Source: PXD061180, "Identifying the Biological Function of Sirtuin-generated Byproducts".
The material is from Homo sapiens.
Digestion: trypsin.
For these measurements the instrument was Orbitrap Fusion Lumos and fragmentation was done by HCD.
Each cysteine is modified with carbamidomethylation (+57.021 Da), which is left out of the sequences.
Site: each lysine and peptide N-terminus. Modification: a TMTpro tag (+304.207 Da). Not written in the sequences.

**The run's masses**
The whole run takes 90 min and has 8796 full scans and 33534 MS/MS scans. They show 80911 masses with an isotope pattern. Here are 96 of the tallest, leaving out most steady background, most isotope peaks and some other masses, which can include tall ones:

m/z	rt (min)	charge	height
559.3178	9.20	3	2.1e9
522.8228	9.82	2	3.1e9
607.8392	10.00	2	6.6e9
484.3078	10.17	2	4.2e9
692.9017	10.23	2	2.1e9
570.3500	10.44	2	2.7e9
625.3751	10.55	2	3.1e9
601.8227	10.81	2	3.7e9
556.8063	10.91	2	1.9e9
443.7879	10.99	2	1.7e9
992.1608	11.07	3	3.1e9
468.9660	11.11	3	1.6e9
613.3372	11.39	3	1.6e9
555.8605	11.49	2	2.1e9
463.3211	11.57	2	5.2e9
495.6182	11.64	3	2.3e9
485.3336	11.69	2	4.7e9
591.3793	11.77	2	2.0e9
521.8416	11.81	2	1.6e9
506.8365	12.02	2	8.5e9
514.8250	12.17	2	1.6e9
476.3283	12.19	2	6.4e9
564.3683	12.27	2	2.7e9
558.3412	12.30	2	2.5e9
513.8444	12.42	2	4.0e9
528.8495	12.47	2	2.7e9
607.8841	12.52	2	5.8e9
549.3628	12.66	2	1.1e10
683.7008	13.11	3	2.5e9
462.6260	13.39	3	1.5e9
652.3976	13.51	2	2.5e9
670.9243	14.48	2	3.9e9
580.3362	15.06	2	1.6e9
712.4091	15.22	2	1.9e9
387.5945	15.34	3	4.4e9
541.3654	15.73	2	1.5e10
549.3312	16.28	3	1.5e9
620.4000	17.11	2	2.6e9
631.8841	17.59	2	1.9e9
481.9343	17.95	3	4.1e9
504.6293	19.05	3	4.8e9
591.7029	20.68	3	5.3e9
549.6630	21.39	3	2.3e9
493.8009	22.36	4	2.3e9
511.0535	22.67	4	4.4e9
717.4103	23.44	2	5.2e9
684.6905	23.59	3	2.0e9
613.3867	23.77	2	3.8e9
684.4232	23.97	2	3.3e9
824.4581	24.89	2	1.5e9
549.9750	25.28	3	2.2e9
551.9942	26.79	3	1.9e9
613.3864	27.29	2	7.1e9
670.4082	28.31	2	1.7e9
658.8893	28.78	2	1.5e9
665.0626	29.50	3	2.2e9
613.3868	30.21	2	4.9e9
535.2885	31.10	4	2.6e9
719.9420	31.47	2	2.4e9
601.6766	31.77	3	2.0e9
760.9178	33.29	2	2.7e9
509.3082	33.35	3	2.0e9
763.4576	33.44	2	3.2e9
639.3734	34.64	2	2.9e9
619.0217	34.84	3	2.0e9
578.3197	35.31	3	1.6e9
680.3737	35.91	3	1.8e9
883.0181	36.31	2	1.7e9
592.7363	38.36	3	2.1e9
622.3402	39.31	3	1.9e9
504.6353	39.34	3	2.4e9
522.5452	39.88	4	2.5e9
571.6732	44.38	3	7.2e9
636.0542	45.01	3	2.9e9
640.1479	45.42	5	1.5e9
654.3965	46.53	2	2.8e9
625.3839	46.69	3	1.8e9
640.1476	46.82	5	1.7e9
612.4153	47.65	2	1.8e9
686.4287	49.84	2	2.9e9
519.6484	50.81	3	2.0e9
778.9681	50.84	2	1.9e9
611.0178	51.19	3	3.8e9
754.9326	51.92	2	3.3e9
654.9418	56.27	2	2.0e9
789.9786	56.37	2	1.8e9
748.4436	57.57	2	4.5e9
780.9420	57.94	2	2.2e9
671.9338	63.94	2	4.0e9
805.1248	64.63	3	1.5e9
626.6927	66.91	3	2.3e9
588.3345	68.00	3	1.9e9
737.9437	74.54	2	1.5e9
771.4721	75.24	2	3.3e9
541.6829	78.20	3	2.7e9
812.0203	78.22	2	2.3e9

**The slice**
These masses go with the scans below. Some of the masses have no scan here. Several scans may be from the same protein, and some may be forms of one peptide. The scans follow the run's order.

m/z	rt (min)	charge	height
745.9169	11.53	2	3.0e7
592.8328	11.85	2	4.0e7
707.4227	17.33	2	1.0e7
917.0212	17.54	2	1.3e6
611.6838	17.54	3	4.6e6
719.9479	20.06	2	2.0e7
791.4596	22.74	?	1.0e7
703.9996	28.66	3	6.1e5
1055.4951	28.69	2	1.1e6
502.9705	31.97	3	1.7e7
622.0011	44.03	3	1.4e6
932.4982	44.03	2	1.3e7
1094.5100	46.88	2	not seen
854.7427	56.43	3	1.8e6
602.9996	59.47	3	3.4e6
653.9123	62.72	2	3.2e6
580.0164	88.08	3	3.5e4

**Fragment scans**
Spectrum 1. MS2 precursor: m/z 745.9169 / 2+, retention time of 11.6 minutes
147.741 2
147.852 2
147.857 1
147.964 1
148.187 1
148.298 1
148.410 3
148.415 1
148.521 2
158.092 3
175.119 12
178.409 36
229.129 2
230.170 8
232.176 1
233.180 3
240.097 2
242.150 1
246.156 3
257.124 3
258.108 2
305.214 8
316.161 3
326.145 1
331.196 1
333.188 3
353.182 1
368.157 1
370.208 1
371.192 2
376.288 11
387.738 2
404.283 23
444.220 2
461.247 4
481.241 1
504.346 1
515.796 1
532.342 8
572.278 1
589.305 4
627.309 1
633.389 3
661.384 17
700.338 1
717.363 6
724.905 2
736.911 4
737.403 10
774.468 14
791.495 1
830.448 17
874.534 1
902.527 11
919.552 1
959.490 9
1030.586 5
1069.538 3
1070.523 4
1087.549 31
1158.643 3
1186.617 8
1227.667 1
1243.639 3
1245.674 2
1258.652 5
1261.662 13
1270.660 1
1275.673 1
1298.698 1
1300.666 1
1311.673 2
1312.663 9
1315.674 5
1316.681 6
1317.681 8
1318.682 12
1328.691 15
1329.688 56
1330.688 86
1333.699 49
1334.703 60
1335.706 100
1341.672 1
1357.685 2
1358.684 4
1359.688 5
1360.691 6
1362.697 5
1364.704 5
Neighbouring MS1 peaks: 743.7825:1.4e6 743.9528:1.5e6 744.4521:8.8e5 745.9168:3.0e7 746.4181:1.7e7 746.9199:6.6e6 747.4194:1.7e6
Peptide: VQELQQQSAR
Probability correct: 99%
Peaks accounted for: {"158.092": "y1-NH3", "175.119": "y1", "229.129": "y2-NH3", "246.156": "y2", "305.214": "whole tag", "316.161": "y3-NH3", "333.188": "y3", "353.182": "internal QEL-H2O", "370.208": "internal LQQ", "371.192": "internal QEL", "376.288": "a1", "404.283": "b1", "444.220": "y4-NH3", "461.247": "y4", "504.346": "a2", "532.342": "b2", "572.278": "y5-NH3", "589.305": "y5", "633.389": "a3", "661.384": "b3", "700.338": "y6-NH3", "717.363": "y6", "736.911": "p-H2O++", "737.403": "p-NH3++", "774.468": "b4", "830.448": "y7", "874.534": "a5", "902.527": "b5", "959.490": "y8", "1030.586": "b6", "1069.538": "y9-H2O", "1070.523": "y9-NH3", "1087.549": "y9", "1158.643": "b7", "1227.667": "b8-H2O", "1245.674": "b8", "1298.698": "b9-H2O"}

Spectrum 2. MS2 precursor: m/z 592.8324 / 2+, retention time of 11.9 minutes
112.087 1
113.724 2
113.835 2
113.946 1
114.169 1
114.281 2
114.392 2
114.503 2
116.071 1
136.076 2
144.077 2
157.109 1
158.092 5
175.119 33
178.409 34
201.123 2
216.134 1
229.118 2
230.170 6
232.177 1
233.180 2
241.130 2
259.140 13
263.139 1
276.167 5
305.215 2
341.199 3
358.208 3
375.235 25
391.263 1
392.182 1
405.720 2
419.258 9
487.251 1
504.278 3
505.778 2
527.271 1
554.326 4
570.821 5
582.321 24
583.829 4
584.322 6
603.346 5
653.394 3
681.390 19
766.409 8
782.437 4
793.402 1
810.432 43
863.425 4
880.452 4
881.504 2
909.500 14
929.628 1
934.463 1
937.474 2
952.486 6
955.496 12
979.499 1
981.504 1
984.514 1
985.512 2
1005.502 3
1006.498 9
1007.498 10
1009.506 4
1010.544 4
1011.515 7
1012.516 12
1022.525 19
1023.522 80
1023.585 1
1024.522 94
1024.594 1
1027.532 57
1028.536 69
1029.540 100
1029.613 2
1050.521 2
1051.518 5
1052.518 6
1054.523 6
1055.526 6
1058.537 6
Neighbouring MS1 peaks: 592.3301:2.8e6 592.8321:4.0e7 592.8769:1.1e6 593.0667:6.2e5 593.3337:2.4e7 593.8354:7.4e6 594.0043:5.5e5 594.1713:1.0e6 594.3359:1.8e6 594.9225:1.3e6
Peptide: NYVEVTR
Probability correct: 99%
Peaks accounted for: {"112.087": "immonium R-NH3", "136.076": "immonium Y", "157.109": "y1-H2O", "158.092": "y1-NH3", "175.119": "y1", "259.140": "y2-NH3", "276.167": "y2", "305.215": "whole tag", "358.208": "y3-NH3", "375.235": "y3", "391.263": "a1", "392.182": "internal YVE", "419.258": "b1", "487.251": "y4-NH3", "504.278": "y4", "554.326": "a2", "582.321": "b2", "583.829": "p-H2O++", "584.322": "p-NH3++", "603.346": "y5", "653.394": "a3", "681.390": "b3", "766.409": "y6", "782.437": "a4", "793.402": "b4-NH3", "810.432": "b4", "881.504": "a5", "909.500": "b5", "1010.544": "b6"}

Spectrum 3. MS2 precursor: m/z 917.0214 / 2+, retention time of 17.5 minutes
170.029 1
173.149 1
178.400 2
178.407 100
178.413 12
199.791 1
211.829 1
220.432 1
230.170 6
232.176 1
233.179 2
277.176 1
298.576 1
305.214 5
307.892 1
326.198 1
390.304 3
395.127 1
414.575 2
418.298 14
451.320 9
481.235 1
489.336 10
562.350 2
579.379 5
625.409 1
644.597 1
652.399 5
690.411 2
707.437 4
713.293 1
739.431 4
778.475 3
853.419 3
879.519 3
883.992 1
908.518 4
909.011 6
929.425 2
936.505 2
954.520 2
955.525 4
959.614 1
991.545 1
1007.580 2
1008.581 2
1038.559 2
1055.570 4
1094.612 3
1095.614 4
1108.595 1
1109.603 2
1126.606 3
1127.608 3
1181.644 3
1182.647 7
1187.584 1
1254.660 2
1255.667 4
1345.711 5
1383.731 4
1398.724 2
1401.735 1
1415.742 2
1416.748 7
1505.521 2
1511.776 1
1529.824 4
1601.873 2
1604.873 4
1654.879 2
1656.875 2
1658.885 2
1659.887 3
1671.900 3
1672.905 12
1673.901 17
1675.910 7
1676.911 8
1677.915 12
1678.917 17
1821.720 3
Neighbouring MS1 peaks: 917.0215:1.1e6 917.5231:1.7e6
Peptide: LAYSSQTAQQK
Probability correct: 99%
Peaks accounted for: {"305.214": "whole tag", "390.304": "a1", "418.298": "b1", "451.320": "y1", "489.336": "b2", "562.350": "y2-NH3", "579.379": "y2", "652.399": "b3", "690.411": "y3-NH3", "707.437": "y3", "739.431": "b4", "778.475": "y4", "879.519": "y5", "936.505": "b6-H2O", "954.520": "b6", "1007.580": "y6", "1008.581": "y6 13C", "1055.570": "b7", "1094.612": "y7", "1108.595": "b8-H2O", "1126.606": "b8", "1127.608": "b8 13C", "1181.644": "y8", "1254.660": "b9", "1398.724": "y10-NH3", "1415.742": "y10"}

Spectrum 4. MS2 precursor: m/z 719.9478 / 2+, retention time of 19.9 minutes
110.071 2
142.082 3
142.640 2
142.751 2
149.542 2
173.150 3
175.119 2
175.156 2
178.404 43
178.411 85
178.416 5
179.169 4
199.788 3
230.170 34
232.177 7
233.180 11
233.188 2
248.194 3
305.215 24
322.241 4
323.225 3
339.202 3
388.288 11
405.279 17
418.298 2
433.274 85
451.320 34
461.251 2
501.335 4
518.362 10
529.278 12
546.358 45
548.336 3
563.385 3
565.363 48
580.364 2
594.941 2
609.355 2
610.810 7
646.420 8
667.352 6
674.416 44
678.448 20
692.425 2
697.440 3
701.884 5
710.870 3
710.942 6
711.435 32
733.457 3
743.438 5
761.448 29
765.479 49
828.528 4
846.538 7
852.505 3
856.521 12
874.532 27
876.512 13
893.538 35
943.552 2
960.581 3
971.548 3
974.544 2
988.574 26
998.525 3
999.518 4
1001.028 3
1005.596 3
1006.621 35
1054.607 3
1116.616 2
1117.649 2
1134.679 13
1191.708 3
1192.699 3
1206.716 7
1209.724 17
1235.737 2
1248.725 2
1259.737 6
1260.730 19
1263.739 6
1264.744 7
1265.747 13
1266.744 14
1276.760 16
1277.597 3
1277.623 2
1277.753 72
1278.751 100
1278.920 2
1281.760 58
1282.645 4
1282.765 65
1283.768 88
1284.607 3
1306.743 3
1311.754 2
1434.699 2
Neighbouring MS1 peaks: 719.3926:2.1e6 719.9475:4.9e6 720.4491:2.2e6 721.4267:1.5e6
Peptide: QIQSLNK
Probability correct: 99%
Peaks accounted for: {"305.215": "whole tag", "405.279": "a1", "433.274": "b1", "451.320": "y1", "518.362": "a2", "546.358": "b2", "548.336": "y2-NH3", "565.363": "y2", "646.420": "a3", "674.416": "b3", "678.448": "y3", "710.942": "p-H2O++", "711.435": "p-NH3++", "733.457": "a4", "743.438": "b4-H2O", "761.448": "b4", "765.479": "y4", "846.538": "a5", "856.521": "b5-H2O", "874.532": "b5", "876.512": "y5-NH3", "893.538": "y5", "960.581": "a6", "971.548": "b6-NH3", "988.574": "b6", "1006.621": "y6"}

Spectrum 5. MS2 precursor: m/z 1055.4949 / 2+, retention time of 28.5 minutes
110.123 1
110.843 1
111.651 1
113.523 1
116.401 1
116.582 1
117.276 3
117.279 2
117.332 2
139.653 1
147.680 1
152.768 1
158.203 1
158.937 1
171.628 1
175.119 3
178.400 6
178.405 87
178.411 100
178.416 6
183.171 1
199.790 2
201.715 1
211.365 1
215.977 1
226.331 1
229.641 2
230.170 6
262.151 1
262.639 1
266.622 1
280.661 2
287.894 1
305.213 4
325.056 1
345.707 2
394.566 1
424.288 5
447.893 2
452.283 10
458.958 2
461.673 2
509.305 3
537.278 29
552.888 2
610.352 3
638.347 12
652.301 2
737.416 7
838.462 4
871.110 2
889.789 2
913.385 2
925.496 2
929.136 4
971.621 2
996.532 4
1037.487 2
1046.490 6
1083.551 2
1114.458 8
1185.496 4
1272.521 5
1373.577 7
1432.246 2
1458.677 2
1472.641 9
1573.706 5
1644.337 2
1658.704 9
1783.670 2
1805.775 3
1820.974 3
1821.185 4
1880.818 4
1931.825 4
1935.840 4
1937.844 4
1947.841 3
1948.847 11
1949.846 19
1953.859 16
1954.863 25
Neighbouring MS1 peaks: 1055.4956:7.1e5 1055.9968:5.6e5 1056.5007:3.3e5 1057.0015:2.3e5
Peptide: FGEVTSASNCTDFQSR
Probability correct: 99%
Peaks accounted for: {"175.119": "y1", "262.151": "y2", "305.213": "whole tag", "424.288": "a1", "452.283": "b1", "509.305": "b2", "537.278": "y4", "610.352": "a3", "638.347": "b3", "652.301": "y5", "737.416": "b4", "838.462": "b5", "913.385": "y7", "925.496": "b6", "996.532": "b7", "1046.490": "p-H2O++", "1114.458": "y9", "1185.496": "y10", "1272.521": "y11", "1373.577": "y12", "1458.677": "b11", "1472.641": "y13", "1573.706": "b12", "1658.704": "y15"}

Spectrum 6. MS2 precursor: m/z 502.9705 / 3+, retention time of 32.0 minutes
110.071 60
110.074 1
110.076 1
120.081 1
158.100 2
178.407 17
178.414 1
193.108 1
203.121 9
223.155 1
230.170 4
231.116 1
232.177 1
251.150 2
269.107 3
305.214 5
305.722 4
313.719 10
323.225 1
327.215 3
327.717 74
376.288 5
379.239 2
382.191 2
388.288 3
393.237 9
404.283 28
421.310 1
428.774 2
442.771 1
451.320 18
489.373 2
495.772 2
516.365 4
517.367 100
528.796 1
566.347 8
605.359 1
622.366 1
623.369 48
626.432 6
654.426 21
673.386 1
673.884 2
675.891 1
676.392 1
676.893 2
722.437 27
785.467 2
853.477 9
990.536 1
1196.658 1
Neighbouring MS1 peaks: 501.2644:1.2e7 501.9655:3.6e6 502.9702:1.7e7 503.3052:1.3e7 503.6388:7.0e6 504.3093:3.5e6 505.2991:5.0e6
Peptide: VLHMVGDK
Probability correct: 99%
Peaks accounted for: {"110.071": "immonium H", "203.121": "internal MV-CO", "223.155": "internal LH-CO", "231.116": "internal MV", "251.150": "internal LH", "269.107": "internal HM", "305.214": "whole tag", "327.717": "b3++", "376.288": "a1", "382.191": "internal LHM", "393.237": "b4++", "404.283": "b1", "442.771": "b5++", "451.320": "y1", "489.373": "a2", "495.772": "y6++", "517.367": "b2", "528.796": "b7++", "566.347": "y2", "605.359": "y3-H2O", "623.369": "y3", "626.432": "a3", "654.426": "b3", "722.437": "y4", "785.467": "b4", "853.477": "y5", "990.536": "y6"}

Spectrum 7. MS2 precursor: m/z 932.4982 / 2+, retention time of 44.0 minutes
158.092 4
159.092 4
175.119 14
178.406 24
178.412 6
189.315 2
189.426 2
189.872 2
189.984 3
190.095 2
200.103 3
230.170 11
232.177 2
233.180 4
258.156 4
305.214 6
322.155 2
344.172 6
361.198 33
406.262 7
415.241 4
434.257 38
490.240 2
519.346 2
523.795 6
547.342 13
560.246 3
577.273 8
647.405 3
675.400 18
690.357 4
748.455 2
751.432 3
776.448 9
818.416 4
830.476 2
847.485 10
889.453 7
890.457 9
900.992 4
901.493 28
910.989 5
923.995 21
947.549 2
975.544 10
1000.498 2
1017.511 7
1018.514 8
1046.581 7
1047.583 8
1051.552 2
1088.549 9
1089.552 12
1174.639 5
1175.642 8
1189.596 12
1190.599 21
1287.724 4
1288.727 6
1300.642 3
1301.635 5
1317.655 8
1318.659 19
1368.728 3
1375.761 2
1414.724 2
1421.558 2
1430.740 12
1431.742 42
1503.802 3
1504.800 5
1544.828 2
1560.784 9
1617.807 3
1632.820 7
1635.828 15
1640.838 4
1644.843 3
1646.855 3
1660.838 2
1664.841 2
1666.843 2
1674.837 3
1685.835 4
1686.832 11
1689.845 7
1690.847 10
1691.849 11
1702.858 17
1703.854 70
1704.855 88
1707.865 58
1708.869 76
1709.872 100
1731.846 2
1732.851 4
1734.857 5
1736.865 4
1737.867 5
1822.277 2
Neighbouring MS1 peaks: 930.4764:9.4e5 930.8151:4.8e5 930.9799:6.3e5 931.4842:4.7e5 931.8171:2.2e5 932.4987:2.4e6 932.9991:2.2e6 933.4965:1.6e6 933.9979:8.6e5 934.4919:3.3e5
Peptide: ELQTAQAQLSEWR
Probability correct: 99%
Peaks accounted for: {"158.092": "y1-NH3", "159.092": "immonium W", "175.119": "y1", "305.214": "whole tag", "344.172": "y2-NH3", "361.198": "y2", "406.262": "a1", "434.257": "b1", "490.240": "y3", "519.346": "a2", "547.342": "b2", "560.246": "y4-NH3", "577.273": "y4", "647.405": "a3", "675.400": "b3", "690.357": "y5", "748.455": "a4", "776.448": "b4", "818.416": "y6", "847.485": "b5", "889.453": "y7", "947.549": "a6", "975.544": "b6", "1017.511": "y8", "1018.514": "y8 13C", "1046.581": "b7", "1047.583": "b7 13C", "1088.549": "y9", "1174.639": "b8", "1189.596": "y10", "1287.724": "b9", "1288.727": "b9 13C", "1317.655": "y11", "1430.740": "y12", "1503.802": "b11"}

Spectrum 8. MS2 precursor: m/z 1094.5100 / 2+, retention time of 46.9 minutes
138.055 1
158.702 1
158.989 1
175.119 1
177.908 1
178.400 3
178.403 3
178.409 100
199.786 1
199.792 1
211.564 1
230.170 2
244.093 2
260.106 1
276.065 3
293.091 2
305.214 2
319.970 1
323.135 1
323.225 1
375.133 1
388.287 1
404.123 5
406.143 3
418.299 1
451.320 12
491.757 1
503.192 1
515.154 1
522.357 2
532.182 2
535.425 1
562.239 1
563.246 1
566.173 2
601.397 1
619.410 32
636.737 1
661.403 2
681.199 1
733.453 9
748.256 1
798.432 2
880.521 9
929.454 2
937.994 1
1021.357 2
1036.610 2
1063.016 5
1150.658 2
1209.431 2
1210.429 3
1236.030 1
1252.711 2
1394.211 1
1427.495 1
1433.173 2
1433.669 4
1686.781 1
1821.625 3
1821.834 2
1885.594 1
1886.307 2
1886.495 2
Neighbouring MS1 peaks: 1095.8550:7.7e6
Peptide: not identified

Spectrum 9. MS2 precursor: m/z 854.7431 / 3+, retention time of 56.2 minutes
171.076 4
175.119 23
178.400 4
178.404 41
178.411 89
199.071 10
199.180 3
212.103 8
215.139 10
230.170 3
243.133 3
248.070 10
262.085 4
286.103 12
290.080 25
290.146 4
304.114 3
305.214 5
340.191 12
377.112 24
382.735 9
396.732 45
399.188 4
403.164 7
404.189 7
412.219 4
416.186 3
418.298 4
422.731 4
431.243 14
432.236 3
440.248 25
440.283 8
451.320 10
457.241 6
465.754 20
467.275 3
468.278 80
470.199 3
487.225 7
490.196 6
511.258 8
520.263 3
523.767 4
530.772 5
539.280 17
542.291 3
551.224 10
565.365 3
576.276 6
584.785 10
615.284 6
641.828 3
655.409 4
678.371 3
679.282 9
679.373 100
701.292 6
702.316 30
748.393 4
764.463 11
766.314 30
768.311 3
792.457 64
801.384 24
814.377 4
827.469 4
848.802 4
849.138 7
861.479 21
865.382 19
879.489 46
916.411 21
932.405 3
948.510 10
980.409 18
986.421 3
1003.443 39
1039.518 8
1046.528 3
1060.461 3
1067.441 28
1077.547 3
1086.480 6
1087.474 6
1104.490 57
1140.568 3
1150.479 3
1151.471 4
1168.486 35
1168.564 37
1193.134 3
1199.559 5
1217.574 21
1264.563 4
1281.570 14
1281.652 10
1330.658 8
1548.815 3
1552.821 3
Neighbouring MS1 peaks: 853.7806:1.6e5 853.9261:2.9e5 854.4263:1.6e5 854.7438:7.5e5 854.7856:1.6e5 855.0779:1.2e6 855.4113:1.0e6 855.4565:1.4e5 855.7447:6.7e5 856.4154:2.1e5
Peptide: YPNISCELLTSDVSQM[+15.9949]NDR
Probability correct: 99%
Peaks accounted for: {"175.119": "y1", "212.103": "internal PN", "215.139": "internal LT", "243.133": "internal EL", "248.070": "internal SC", "262.085": "internal M[+15.9949]N", "286.103": "internal TSD-H2O", "290.080": "internal CE", "290.146": "y2", "304.114": "internal TSD", "305.214": "whole tag", "377.112": "internal SCE", "403.164": "internal CEL", "404.189": "y3", "412.219": "internal PNIS", "440.283": "a1", "468.278": "b1", "487.225": "y4-CH4SO", "490.196": "internal ISCE", "551.224": "y4", "615.284": "y5-CH4SO", "679.282": "y5", "679.373": "b3", "701.292": "internal PNISCE", "702.316": "y6-CH4SO", "764.463": "a4", "766.314": "y6", "792.457": "b4", "801.384": "y7-CH4SO", "861.479": "b5-H2O", "865.382": "y7", "879.489": "b5", "916.411": "y8-CH4SO", "980.409": "y8", "1003.443": "y9-CH4SO", "1039.518": "b6", "1067.441": "y9", "1104.490": "y10-CH4SO", "1140.568": "a7", "1150.479": "y10-H2O", "1151.471": "y10-NH3", "1168.486": "y10", "1168.564": "b7", "1217.574": "y11-CH4SO", "1281.570": "y11", "1281.652": "b8", "1330.658": "y12-CH4SO"}

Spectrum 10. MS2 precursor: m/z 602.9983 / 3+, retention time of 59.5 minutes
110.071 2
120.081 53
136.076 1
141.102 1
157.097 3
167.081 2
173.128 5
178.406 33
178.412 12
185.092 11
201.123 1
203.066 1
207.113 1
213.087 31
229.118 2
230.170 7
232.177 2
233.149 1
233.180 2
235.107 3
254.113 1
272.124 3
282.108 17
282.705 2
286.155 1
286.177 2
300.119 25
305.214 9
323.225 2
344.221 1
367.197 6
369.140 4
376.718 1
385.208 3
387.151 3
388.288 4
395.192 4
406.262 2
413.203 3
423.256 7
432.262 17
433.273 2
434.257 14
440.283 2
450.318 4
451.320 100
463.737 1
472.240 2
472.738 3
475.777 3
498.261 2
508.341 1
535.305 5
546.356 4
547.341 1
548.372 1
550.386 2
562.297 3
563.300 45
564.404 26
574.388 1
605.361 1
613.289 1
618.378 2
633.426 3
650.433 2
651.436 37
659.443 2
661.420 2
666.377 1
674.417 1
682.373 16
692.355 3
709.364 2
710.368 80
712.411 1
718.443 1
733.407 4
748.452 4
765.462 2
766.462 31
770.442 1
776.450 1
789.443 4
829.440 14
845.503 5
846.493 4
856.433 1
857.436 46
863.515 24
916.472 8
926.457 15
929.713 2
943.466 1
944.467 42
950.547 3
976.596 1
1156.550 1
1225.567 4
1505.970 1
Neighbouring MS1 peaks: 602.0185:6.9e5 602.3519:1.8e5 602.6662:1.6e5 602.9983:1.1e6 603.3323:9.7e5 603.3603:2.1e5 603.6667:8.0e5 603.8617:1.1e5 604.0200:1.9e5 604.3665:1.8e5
Peptide: EEFFSPDSLK
Probability correct: 99%
Peaks accounted for: {"120.081": "immonium F", "157.097": "internal SP-CO", "167.081": "internal SP-H2O", "173.128": "internal SL-CO", "185.092": "internal SP", "201.123": "internal SL", "203.066": "internal DS", "207.113": "internal FS-CO", "213.087": "internal PD", "235.107": "internal FS", "282.108": "internal SPD-H2O", "282.705": "y2++", "300.119": "internal SPD", "305.214": "whole tag", "387.151": "internal SPDS", "406.262": "a1", "413.203": "internal PDSL", "423.256": "y5-H2O++", "432.262": "y5++", "434.257": "b1", "451.320": "y1", "475.777": "y6++", "535.305": "a2", "563.300": "b2", "564.404": "y2", "633.426": "y3-H2O", "651.436": "y3", "682.373": "a3", "692.355": "b3-H2O", "710.368": "b3", "748.452": "y4-H2O", "766.462": "y4", "829.440": "a4", "845.503": "y5-H2O", "846.493": "y5-NH3", "857.436": "b4", "863.515": "y5", "916.472": "a5", "926.457": "b5-H2O", "944.467": "b5", "950.547": "y6", "1156.550": "b7", "1225.567": "b8-H2O"}

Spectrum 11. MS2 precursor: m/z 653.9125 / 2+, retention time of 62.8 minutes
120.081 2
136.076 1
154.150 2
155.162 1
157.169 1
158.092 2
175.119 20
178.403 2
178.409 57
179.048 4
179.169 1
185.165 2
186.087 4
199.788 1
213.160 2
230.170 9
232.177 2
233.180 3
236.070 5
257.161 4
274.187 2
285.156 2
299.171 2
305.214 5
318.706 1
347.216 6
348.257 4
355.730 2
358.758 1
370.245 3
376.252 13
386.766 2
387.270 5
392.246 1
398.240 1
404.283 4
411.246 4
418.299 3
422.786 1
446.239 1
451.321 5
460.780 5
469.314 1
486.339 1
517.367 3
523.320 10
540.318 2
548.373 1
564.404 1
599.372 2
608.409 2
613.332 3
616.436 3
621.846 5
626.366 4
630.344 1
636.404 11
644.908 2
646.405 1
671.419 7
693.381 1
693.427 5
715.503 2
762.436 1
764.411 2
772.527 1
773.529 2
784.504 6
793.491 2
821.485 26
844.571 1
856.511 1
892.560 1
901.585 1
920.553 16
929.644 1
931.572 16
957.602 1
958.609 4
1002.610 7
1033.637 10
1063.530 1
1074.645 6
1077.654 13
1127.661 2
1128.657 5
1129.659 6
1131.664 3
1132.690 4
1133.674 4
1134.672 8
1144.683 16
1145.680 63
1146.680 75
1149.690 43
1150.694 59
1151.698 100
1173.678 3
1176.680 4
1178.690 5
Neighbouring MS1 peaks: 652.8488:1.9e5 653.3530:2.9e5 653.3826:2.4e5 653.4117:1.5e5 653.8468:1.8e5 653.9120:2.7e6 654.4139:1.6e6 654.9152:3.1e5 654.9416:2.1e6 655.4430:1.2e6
Peptide: AFLGQVLVR
Probability correct: 99%
Peaks accounted for: {"120.081": "immonium F", "158.092": "y1-NH3", "175.119": "y1", "257.161": "y2-NH3", "274.187": "y2", "285.156": "internal GQV", "299.171": "internal LGQ", "305.214": "whole tag", "348.257": "a1", "370.245": "y3-NH3", "376.252": "b1", "387.270": "y3", "398.240": "internal LGQV", "446.239": "internal FLGQ", "469.314": "y4-NH3", "486.339": "y4", "523.320": "b2", "608.409": "a3", "636.404": "b3", "644.908": "p-H2O++", "671.419": "y6", "693.427": "b4", "784.504": "y7", "793.491": "a5", "821.485": "b5", "892.560": "a6", "920.553": "b6", "931.572": "y8", "1033.637": "b7"}

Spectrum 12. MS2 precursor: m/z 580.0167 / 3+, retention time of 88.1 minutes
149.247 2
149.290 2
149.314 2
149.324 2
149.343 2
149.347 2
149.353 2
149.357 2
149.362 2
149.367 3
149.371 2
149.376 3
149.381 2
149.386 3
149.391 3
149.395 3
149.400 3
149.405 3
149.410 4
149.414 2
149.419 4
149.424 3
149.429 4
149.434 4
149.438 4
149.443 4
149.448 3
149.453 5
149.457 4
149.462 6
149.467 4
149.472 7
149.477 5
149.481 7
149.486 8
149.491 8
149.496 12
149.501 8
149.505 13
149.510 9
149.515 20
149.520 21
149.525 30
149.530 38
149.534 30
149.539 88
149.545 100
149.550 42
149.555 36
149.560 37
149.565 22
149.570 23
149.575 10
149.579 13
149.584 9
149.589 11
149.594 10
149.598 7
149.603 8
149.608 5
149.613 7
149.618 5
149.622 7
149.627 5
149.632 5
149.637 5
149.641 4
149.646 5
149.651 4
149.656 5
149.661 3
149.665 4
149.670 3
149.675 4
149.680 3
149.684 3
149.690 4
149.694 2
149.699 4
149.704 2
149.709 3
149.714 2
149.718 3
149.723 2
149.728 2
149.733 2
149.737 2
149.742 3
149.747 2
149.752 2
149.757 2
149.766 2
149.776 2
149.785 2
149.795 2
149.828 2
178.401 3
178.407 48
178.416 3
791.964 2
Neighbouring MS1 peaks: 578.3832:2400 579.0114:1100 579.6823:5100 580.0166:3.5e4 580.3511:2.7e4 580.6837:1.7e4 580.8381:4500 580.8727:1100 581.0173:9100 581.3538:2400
Peptide: unassigned

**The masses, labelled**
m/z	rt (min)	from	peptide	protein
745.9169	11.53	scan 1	VQELQQQSAR	MYH14
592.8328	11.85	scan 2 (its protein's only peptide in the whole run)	NYVEVTR	MTX1 (rests on one peptide)
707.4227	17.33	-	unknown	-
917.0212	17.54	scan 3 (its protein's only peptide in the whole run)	LAYSSQTAQQK	KIF13A (rests on one peptide)
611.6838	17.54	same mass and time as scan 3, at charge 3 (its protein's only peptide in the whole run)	LAYSSQTAQQK	KIF13A (rests on one peptide)
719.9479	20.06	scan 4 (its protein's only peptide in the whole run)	QIQSLNK	MED8 (rests on one peptide)
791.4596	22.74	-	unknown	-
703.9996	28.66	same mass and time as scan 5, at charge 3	FGEVTSASNCTDFQSR	SARS2
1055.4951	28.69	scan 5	FGEVTSASNCTDFQSR	SARS2
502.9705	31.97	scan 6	VLHMVGDK	SARS2
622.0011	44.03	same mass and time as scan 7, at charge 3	ELQTAQAQLSEWR	MYH14
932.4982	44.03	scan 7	ELQTAQAQLSEWR	MYH14
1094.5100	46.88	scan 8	unknown	-
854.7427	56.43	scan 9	YPNISCELLTSDVSQM[+15.9949]NDR	PPP6R3
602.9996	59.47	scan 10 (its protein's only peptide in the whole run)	EEFFSPDSLK	ZBTB5 (rests on one peptide)
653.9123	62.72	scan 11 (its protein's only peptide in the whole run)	AFLGQVLVR	MPG (rests on one peptide)
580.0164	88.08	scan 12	unknown	-

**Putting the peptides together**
- Scans 1 and 7: 2 peptides of Myosin-14 (MYH14, Q7Z406). These scans cover residues 881-890 and 1382-1394 of its 1995 residues.
- Scans 5 and 6: 2 peptides of Serine--tRNA ligase, mitochondrial (SARS2, Q9NP81). These scans cover residues 188-195 and 416-431 of its 518 residues.